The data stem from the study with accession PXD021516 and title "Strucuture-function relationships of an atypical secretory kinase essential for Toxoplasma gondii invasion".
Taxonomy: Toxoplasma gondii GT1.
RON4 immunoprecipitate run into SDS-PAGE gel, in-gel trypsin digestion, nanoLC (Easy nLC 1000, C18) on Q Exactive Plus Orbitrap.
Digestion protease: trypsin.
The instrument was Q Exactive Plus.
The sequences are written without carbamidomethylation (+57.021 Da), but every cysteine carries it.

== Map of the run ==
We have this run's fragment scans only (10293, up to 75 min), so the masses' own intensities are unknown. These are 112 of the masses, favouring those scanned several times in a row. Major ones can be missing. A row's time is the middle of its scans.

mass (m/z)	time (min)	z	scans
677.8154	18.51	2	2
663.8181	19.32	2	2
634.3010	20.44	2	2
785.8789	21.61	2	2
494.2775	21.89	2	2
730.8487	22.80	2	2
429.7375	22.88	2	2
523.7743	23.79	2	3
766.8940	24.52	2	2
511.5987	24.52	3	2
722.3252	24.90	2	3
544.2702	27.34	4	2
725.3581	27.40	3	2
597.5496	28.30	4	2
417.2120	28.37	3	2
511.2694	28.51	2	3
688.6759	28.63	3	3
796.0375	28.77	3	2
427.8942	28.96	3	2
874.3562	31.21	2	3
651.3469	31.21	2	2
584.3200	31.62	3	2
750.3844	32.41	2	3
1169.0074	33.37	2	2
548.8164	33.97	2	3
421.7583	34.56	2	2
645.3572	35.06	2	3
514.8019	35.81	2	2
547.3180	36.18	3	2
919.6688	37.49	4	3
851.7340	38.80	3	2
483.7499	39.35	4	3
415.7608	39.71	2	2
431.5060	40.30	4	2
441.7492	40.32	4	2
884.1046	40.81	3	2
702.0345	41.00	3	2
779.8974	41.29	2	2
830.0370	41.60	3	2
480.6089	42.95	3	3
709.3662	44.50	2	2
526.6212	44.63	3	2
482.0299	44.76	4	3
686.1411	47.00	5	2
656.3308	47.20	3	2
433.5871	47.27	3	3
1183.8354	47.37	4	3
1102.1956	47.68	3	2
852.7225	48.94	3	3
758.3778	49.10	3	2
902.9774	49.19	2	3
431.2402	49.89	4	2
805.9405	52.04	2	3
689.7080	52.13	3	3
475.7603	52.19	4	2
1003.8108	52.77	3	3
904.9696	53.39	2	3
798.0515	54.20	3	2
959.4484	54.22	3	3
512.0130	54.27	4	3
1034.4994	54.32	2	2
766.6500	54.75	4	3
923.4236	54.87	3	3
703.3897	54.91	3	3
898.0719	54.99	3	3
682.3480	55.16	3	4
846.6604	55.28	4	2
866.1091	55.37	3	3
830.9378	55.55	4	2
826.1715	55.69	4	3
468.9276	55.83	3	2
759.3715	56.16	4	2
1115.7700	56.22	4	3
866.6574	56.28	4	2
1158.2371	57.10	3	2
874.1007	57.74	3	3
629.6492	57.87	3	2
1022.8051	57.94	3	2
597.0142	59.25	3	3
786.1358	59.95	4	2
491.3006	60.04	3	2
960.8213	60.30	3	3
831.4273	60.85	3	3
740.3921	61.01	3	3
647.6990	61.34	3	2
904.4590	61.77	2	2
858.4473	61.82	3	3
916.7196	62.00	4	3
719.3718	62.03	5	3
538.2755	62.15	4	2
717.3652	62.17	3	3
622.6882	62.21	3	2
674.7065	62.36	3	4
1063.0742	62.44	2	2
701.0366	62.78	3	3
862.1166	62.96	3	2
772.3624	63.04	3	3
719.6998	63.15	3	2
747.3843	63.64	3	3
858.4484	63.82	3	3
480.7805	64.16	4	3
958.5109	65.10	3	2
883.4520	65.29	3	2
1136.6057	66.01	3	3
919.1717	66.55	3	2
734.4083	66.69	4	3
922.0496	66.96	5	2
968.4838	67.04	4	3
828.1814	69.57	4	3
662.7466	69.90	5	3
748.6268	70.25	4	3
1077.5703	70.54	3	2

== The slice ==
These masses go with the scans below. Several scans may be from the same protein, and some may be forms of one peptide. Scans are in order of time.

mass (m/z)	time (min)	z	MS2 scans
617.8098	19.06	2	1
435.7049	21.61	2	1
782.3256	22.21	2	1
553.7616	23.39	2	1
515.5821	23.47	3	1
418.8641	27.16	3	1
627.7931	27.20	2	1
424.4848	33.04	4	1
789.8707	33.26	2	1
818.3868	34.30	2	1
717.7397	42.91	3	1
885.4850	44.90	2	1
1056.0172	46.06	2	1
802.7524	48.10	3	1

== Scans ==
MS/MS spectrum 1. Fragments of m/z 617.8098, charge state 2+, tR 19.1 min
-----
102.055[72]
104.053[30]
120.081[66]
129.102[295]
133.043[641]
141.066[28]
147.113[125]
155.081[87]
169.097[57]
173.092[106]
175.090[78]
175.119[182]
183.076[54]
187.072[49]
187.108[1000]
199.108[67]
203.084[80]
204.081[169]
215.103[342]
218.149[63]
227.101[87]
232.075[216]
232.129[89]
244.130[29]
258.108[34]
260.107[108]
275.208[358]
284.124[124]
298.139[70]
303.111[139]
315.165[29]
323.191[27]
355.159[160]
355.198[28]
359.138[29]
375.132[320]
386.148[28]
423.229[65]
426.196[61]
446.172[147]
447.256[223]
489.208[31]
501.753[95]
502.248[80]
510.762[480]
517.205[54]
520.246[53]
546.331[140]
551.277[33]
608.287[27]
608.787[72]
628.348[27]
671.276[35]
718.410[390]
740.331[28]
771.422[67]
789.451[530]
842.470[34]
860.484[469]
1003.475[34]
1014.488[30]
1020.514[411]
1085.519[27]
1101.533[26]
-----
Identified fragments:
187.108 a2
133.043 imm C(cam)
789.451 y8
510.762 y10^2
860.484 y9
1020.514 y10
718.410 y7
275.208 y2
215.103 b2
375.132 b3
129.102 y1-H2O
447.256 y4
232.075 int(CA)
204.081 int(CA-CO)
446.172 b4
303.111 int(CAA)
147.113 y1
260.107 int(VC)
173.092 int(AT)
501.753 y10-H2O^2
155.081 int(AT-H2O)
502.248 y10-NH3^2
517.205 b5
671.276 b7-H2O
842.470 y9-H2O
244.130 int(DK)
315.165 int(AATA)
Proposed sequence: DVCAATAVGDKK
Conf.: confident
From: 2-oxoglutarate dehydrogenase, mitochondrial (TGGT1_244200, S7UEM2)

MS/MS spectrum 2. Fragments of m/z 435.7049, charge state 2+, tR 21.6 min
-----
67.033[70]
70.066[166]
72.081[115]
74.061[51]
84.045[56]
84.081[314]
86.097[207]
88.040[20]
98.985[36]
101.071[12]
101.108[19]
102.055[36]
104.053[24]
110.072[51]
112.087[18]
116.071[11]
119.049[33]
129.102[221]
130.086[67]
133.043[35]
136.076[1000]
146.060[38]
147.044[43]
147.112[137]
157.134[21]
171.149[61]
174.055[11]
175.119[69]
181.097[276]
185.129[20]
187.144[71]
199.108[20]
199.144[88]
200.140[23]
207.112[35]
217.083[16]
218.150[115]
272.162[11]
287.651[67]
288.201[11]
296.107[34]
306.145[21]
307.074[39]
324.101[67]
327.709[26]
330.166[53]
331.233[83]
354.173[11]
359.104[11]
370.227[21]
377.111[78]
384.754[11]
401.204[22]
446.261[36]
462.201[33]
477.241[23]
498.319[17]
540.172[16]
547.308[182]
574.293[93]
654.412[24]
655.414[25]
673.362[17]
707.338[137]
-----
Identified fragments:
136.076 imm Y
84.081 imm K-NH3
129.102 y1-H2O
86.097 imm L/I
547.308 y5
147.112 y1
707.338 y6
218.150 y2
331.233 y3
377.111 int(CTD)
130.086 y1-NH3
324.101 b2
330.166 int(TDI)
74.061 imm T
446.261 y4
133.043 imm C(cam)
296.107 a2
200.140 y2-H2O
401.204 int(TDIA)
157.134 int(IA-CO)
88.040 imm D
185.129 int(IA)
101.108 imm K
540.172 b4
217.083 int(TD)
354.173 y6^2
359.104 int(CTD-H2O)
Proposed sequence: YCTDIAK
Conf.: confident
From: 2-oxoglutarate dehydrogenase, mitochondrial (TGGT1_244200, S7UEM2)

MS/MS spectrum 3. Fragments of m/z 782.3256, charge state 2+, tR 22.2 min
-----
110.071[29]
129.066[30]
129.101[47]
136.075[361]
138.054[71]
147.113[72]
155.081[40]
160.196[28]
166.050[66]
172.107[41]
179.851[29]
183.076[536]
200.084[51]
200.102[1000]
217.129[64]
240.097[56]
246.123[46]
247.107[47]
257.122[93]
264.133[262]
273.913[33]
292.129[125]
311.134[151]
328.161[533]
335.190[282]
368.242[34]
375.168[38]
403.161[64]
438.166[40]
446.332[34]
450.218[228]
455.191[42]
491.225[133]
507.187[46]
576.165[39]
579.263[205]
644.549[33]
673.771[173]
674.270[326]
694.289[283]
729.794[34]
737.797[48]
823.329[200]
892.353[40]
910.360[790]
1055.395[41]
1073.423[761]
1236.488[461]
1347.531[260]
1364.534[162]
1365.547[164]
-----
Identified fragments:
200.102 b2
910.360 y8
1073.423 y9
183.076 b2-NH3
328.161 b3
1236.488 y10
136.075 imm Y
674.270 y11-NH3^2
694.289 y6
335.190 y3
264.133 int(QY-CO)
1347.531 y11-NH3
450.218 y4
579.263 y5
823.329 y7
673.771 y11-H2O^2
1365.547 y11 13C
1364.534 y11
311.134 b3-NH3
491.225 b4
292.129 int(QY)
257.122 int(QQ)
147.113 y1
403.161 y7-H2O^2
737.797 y12-H2O^2
129.101 y1-H2O
455.191 int(QYY)
172.107 a2
892.353 y8-H2O
Proposed sequence: AQQYYSEDEDSTK
Conf.: confident
From: 2-oxoglutarate dehydrogenase, mitochondrial (TGGT1_244200, S7UEM2)

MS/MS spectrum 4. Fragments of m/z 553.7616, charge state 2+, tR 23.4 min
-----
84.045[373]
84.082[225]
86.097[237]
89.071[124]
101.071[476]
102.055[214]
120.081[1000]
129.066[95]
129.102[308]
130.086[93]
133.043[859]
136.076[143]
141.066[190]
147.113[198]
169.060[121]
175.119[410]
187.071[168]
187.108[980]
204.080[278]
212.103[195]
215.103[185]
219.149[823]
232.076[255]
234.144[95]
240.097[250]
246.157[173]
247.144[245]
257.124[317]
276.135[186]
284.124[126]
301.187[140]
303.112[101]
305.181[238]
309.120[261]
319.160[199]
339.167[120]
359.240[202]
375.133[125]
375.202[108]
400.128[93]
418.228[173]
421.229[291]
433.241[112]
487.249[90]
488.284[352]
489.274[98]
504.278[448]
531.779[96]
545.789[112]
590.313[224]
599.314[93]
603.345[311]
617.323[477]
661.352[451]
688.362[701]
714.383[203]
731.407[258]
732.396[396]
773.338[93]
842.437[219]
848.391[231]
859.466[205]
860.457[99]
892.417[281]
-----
Compared with scan 1, this peptide measures about 128.10 Da lighter. Shared peaks include that scan's b2, b3 and y1. Shifted by that mass: that scan's y4 to 319.160 (y3 here), y7 to 590.313 (y6 here), y8 to 661.352 (y7 here), y9 to 732.396 (y8 here), y10 to 892.417 (y9 here).
Identified fragments:
187.108 a2
133.043 imm C(cam)
661.352 y7
732.396 y8
129.102 y1-H2O
892.417 y9
84.082 imm K-NH3
590.313 y6
714.383 y8-H2O
319.160 y3
147.113 y1
215.103 b2
418.228 y4
375.133 b3
303.112 int(CAA)
489.274 y5
130.086 y1-NH3
487.249 y10-H2O^2
Proposed sequence: DVCAATAVGDK
Conf.: confident
From: 2-oxoglutarate dehydrogenase, mitochondrial (TGGT1_244200, S7UEM2)

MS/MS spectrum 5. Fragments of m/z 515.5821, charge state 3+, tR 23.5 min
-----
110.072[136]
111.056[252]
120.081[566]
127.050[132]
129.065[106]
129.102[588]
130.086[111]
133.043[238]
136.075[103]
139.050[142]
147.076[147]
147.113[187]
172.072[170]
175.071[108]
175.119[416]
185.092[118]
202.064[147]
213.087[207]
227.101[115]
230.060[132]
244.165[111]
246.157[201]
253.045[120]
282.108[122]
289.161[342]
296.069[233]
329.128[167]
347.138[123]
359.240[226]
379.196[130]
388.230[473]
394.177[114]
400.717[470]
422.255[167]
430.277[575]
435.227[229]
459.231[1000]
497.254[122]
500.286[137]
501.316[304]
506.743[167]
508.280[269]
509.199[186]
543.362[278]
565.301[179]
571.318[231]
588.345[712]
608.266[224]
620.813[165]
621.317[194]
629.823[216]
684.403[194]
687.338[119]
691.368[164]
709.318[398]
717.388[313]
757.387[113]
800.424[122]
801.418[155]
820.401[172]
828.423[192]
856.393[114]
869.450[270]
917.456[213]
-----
Identified fragments:
430.277 y4
175.119 y1
543.362 y5
508.280 y10^2
359.240 y3
629.823 y12^2
246.157 y2
621.317 y12-H2O^2 13C
565.301 y11^2
172.072 b2
422.255 y8^2
620.813 y12-H2O^2
687.338 y13^2
Proposed sequence: NGDENGDGDKIAIAR
Conf.: confident
From: 2-oxoglutarate dehydrogenase, mitochondrial (TGGT1_244200, S7UEM2)

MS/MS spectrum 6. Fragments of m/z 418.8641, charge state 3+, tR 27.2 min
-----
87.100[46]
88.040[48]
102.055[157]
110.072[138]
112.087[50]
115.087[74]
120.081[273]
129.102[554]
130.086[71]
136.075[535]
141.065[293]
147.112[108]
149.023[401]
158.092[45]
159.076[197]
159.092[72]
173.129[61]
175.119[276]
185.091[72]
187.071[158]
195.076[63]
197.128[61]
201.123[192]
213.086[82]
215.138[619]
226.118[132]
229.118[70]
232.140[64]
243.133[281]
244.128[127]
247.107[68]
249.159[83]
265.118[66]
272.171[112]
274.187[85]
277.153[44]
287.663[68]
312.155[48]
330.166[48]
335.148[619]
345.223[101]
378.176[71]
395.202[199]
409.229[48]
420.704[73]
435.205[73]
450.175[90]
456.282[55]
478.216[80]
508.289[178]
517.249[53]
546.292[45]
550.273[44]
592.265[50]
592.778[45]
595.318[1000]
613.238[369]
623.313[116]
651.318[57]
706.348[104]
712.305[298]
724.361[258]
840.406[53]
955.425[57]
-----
Identified fragments:
335.148 y2
136.075 imm Y
613.238 y4
712.305 y5
175.119 y1
159.076 a2
187.071 b2
450.175 y3
478.216 y7^2
420.704 y6^2
955.425 y7
456.282 int(LDKV)
840.406 y6
112.087 imm R-NH3
88.040 imm D
158.092 y1-NH3
Proposed sequence: ADLDKVYDCR
Conf.: confident
From: 2-oxoglutarate dehydrogenase, mitochondrial (TGGT1_244200, S7UEM2)

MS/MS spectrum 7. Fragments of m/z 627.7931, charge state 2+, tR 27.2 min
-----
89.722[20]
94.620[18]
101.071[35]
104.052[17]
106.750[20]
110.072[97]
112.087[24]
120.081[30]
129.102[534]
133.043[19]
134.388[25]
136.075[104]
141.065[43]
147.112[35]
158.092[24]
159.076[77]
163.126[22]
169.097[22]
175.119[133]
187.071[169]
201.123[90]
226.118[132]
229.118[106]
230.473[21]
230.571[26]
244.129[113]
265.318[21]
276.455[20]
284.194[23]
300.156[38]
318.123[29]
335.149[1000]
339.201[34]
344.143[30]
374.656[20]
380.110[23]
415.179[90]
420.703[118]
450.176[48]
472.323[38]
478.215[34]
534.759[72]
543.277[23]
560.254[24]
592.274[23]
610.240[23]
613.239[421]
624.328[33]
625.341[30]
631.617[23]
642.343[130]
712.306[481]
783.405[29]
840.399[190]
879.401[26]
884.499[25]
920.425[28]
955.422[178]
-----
The same neutral mass as scan 6, in a different charge state and at about the same time. Shared peaks include that scan's y2, y3, y4, y5, y6, y6^2, y7 and y7^2.
Identified fragments:
335.149 y2
712.306 y5
613.239 y4
840.399 y6
955.422 y7
187.071 b2
175.119 y1
642.343 b6
420.703 y6^2
244.129 int(DK)
229.118 int(DL)
136.075 imm Y
415.179 b4
201.123 int(DL-CO)
159.076 a2
534.759 y8^2
450.176 y3
300.156 b3
478.215 y7^2
624.328 b6-H2O
344.143 int(DLD)
318.123 y2-NH3
920.425 b8
112.087 imm R-NH3
158.092 y1-NH3
543.277 b5
592.274 y9^2
133.043 imm C(cam)
Proposed sequence: ADLDKVYDCR
Conf.: confident
From: 2-oxoglutarate dehydrogenase, mitochondrial (TGGT1_244200, S7UEM2)

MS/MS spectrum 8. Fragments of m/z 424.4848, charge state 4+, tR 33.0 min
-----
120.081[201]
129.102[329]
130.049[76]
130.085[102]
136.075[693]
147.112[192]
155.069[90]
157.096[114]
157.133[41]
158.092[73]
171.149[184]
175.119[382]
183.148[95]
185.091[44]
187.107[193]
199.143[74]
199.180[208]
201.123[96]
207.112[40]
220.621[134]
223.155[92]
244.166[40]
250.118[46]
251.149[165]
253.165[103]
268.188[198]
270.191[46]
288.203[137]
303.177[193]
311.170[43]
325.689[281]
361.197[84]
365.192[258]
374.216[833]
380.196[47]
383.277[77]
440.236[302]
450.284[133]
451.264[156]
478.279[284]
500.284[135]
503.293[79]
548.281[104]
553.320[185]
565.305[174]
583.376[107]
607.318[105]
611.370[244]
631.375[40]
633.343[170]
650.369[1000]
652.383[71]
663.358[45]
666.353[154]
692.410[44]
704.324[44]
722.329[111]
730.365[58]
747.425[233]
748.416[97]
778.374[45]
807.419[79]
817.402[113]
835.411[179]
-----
Identified fragments:
650.369 y6
374.216 y7^2
136.075 imm Y
175.119 y1
440.236 y4
325.689 y6^2
611.370 b5
747.425 y7
199.180 a2
303.177 y3
553.320 y5
633.343 y6-NH3
251.149 int(LH)
220.621 y4^2
157.096 int(SP-CO)
583.376 a5
223.155 int(LH-CO)
383.277 b3
158.092 y1-NH3
270.191 int(IR)
185.091 int(SP)
Proposed sequence: IIRPMYSSPPLHGAR
Conf.: confident
From: Aspartate aminotransferase (TGGT1_248600, S7V115)

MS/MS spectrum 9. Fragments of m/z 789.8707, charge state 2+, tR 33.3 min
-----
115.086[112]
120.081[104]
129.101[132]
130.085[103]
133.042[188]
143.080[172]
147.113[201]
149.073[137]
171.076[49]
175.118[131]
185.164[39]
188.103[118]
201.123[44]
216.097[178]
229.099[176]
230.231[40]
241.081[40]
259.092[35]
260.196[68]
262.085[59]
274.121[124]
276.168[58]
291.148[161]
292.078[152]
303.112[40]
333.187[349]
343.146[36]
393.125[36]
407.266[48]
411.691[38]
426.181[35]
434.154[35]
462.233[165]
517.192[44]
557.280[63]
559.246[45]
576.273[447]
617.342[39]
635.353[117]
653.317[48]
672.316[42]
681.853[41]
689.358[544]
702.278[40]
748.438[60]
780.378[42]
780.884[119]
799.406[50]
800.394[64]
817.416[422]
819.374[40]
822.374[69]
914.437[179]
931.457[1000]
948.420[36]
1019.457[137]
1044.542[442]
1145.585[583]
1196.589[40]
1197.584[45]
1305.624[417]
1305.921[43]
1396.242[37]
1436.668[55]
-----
Identified fragments:
931.457 y8
1145.585 y10
689.358 y6
576.273 y5
1044.542 y9
817.416 y7
1305.624 y11
333.187 y3
133.042 imm C(cam)
914.437 y8-NH3
143.080 b2
462.233 y4
292.078 int(MC)
175.118 y1
274.121 b3
115.086 a2
800.394 y7-NH3
262.085 int(CT)
276.168 y2
1436.668 y12
799.406 y7-H2O
653.317 y11^2
559.246 y5-NH3
517.192 b5-H2O
393.125 int(MCT)
434.154 b4
Proposed sequence: AAMCTLNQLNEGTR
Conf.: confident
From: 2-oxoglutarate dehydrogenase, mitochondrial (TGGT1_244200, S7UEM2)

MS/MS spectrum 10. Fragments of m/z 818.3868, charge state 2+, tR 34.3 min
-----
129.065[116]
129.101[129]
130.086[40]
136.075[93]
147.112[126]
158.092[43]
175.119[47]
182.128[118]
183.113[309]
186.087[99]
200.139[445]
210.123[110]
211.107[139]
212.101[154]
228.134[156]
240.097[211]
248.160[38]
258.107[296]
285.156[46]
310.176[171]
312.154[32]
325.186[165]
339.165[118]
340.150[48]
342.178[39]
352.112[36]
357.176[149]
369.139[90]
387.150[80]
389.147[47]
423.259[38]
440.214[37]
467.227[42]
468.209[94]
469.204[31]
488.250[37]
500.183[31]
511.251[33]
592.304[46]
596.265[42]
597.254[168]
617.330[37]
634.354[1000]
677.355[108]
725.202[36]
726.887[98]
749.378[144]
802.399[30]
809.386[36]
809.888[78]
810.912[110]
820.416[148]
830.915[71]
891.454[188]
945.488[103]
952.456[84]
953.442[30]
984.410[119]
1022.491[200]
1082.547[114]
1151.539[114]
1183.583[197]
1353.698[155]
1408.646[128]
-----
Identified fragments:
634.354 y5
200.139 a2
258.107 int(EQ)
240.097 int(EQ-H2O)
1022.491 y9
891.454 y8
310.176 y2
597.254 b5-NH3
325.186 int(PNL)
228.134 b2
212.101 int(PN)
357.176 b3
820.416 y7
749.378 y6
211.107 b2-NH3
129.101 y1-H2O
1408.646 y12
147.112 y1
984.410 b9-H2O
339.165 b3-H2O
1151.539 y10
210.123 b2-H2O
468.209 b4-NH3
136.075 imm Y
369.139 int(EQE-H2O)
387.150 int(EQE)
340.150 b3-NH3
389.147 int(QEM)
467.227 b4-H2O
596.265 b5-H2O
130.086 y1-NH3
423.259 y3
488.250 int(PNLY)
617.330 y5-NH3
440.214 int(DPNL)
809.386 precursor-H2O^2
802.399 y7-H2O
Proposed sequence: QVEQEMAADPNLYK
Conf.: confident
From: Aspartate aminotransferase (TGGT1_248600, S7V115)

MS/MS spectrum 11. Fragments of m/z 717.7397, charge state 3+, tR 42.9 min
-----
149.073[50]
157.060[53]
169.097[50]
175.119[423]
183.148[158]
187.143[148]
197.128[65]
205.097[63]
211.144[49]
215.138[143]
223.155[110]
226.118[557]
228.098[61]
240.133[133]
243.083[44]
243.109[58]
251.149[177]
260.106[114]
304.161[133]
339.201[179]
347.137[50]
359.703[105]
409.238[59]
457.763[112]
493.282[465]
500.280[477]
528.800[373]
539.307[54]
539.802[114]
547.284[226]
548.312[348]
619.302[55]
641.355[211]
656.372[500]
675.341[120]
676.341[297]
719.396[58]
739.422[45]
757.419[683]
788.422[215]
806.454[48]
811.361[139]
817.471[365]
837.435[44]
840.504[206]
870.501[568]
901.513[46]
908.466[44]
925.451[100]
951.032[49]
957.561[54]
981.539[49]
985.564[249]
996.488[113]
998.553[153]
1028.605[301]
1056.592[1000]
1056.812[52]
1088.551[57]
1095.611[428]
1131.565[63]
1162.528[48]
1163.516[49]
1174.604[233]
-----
Identified fragments:
1056.592 b10
757.419 y7
870.501 y8
226.118 int(PQ)
656.372 y6
500.280 y4
493.282 b9^2
1095.611 y10
175.119 y1
528.800 b10^2
817.471 b7
548.312 y10^2
1028.605 a10
985.564 b9
641.355 b12^2
339.201 int(PQL)
251.149 b2
183.148 int(PL-CO)
998.553 y9
187.143 int(LT-CO)
215.138 int(LT)
240.133 int(PAA)
539.802 y10-NH3^2
457.763 b8^2
223.155 a2
359.703 b6^2
197.128 int(VP)
409.238 b7^2
957.561 a9
539.307 y10-H2O^2
169.097 int(PA)
211.144 int(PL)
951.032 y18^2
981.539 y9-NH3
Proposed sequence: HLVRPDVPAAPQLTGVPLDR
Conf.: confident
From: 2-oxoglutarate dehydrogenase, mitochondrial (TGGT1_244200, S7UEM2)

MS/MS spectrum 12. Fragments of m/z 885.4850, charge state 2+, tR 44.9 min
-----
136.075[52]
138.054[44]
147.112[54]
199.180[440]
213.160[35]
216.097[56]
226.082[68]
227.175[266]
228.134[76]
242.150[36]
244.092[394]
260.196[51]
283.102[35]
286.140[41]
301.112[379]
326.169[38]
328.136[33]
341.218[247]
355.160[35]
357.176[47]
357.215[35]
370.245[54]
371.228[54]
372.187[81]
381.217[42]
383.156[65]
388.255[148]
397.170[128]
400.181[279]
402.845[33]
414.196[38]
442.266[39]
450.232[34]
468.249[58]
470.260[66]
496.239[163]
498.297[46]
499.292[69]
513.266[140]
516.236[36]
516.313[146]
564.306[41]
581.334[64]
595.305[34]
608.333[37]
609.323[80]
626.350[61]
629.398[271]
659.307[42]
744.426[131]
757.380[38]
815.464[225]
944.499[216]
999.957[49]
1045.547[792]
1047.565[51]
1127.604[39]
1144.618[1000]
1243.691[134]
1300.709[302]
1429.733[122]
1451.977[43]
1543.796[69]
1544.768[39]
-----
Identified fragments:
1144.618 y10
1045.547 y9
199.180 a2
244.092 int(NE)
301.112 int(NEG)
1300.709 y12
400.181 int(NEGV)
629.398 y5
227.175 b2
341.218 b3
815.464 y7
944.499 y8
388.255 y3
516.313 y4
1243.691 y11
744.426 y6
609.323 b6-NH3
228.134 int(LN)
1543.796 y14
499.292 y4-NH3
226.082 int(NE-H2O)
470.260 b4
626.350 b6
216.097 int(NE-CO)
370.245 y3-H2O
371.228 y3-NH3
147.112 y1
260.196 y2
357.176 int(LNE)
564.306 y10-NH3^2
286.140 int(EGV)
1127.604 y10-NH3
442.266 a4
414.196 int(LNEG)
608.333 b6-H2O
242.150 int(LQ)
357.215 int(GVVT)
283.102 int(NEG-H2O)
Proposed sequence: LLNEGVVTEADLQQLK
Conf.: confident
From: 2-oxoglutarate dehydrogenase, mitochondrial (TGGT1_244200, S7UEM2)

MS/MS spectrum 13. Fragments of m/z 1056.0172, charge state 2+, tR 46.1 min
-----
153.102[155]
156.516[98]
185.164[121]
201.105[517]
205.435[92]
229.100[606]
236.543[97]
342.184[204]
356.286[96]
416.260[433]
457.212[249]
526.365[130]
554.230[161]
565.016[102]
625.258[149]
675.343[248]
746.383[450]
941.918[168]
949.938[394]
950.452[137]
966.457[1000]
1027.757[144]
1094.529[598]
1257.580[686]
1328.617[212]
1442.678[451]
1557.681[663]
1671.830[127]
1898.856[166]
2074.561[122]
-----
Identified fragments:
966.457 y9
1257.580 y11
1557.681 y14
229.100 int(PM)
1094.529 y10
201.105 int(PM-CO)
1442.678 y13
746.383 y7
416.260 y3
949.938 y17^2
457.212 int(PMID)
675.343 y6
1328.617 y12
342.184 int(PMI)
1898.856 y17
185.164 a2
Proposed sequence: LVPMIDNAYQGYASGDLQR
Conf.: confident
From: Aspartate aminotransferase (TGGT1_248600, S7V115)

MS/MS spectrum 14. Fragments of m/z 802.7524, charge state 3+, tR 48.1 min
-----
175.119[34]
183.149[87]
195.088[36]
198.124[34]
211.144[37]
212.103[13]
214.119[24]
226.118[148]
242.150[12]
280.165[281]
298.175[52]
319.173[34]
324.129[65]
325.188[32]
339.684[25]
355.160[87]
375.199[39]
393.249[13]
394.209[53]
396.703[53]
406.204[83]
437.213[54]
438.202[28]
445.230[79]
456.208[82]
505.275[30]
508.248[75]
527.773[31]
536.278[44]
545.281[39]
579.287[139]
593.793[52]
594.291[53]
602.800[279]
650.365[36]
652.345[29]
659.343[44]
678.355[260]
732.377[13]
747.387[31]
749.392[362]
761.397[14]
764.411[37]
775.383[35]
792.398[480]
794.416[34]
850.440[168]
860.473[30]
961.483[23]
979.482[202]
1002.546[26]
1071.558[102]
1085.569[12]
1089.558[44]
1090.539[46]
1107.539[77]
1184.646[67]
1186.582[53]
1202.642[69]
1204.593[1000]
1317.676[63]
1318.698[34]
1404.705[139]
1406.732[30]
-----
Identified fragments:
1204.593 y11
792.398 b8
749.392 y7
280.165 int(PLS-H2O)
602.800 y11^2
678.355 b7
979.482 y9
850.440 y8
226.118 int(PQ)
579.287 b6
1404.705 y13
1071.558 b11-H2O
183.149 int(PL-CO)
355.160 int(PQE)
406.204 y4
456.208 int(PQET)
445.230 b9^2
1107.539 y10
508.248 b5
1202.642 b12
1184.646 b12-H2O
324.129 b3
1317.676 y12
437.213 b4
1186.582 y11-H2O
396.703 b8^2
594.291 y11-NH3^2
593.793 y11-H2O^2
298.175 int(PLS)
659.343 y12^2
1089.558 b11
536.278 b11-H2O^2
545.281 b11^2
375.199 y7^2
211.144 int(PL)
650.365 a7
195.088 b2
175.119 y1
198.124 int(PQ-CO)
319.173 y3
325.188 int(NPL)
505.275 y5
652.345 y6
1002.546 b10
339.684 b7^2
214.119 int(VN)
961.483 y9-H2O
212.103 int(NP)
242.150 int(AAV)
Proposed sequence: GHEIAAVNPLSLPQETPFVSGSR
Conf.: confident
From: 2-oxoglutarate dehydrogenase, mitochondrial (TGGT1_244200, S7UEM2)

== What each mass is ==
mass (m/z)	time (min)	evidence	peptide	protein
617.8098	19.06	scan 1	DVCAATAVGDKK	2-oxoglutarate dehydrogenase, mitochondrial (S7UEM2)
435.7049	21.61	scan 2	YCTDIAK	2-oxoglutarate dehydrogenase, mitochondrial (S7UEM2)
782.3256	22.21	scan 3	AQQYYSEDEDSTK	2-oxoglutarate dehydrogenase, mitochondrial (S7UEM2)
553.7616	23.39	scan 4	DVCAATAVGDK	2-oxoglutarate dehydrogenase, mitochondrial (S7UEM2)
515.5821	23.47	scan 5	NGDENGDGDKIAIAR	2-oxoglutarate dehydrogenase, mitochondrial (S7UEM2)
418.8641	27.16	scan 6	ADLDKVYDCR	2-oxoglutarate dehydrogenase, mitochondrial (S7UEM2)
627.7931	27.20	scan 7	ADLDKVYDCR	2-oxoglutarate dehydrogenase, mitochondrial (S7UEM2)
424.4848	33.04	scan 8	IIRPMYSSPPLHGAR	Aspartate aminotransferase (S7V115)
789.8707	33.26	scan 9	AAMCTLNQLNEGTR	2-oxoglutarate dehydrogenase, mitochondrial (S7UEM2)
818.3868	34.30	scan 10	QVEQEMAADPNLYK	Aspartate aminotransferase (S7V115)
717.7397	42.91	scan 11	HLVRPDVPAAPQLTGVPLDR	2-oxoglutarate dehydrogenase, mitochondrial (S7UEM2)
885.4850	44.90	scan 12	LLNEGVVTEADLQQLK	2-oxoglutarate dehydrogenase, mitochondrial (S7UEM2)
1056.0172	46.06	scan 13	LVPMIDNAYQGYASGDLQR	Aspartate aminotransferase (S7V115)
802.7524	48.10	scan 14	GHEIAAVNPLSLPQETPFVSGSR	2-oxoglutarate dehydrogenase, mitochondrial (S7UEM2)

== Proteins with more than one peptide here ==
- Scans 1, 2, 3, 4, 5, 6, 7, 9, 11, 12 and 14: 10 peptides of 2-oxoglutarate dehydrogenase, mitochondrial (TGGT1_244200, S7UEM2). These scans cover residues 206-228, 246-255, 462-474, 532-538, 616-631, 662-681, 939-952, 990-1004 and 1071-1082 of its 1116 residues.
- Scans 8, 10 and 13: 3 peptides of Aspartate aminotransferase (TGGT1_248600, S7V115). These scans cover residues 242-255, 399-417 and 473-487 of its 597 residues.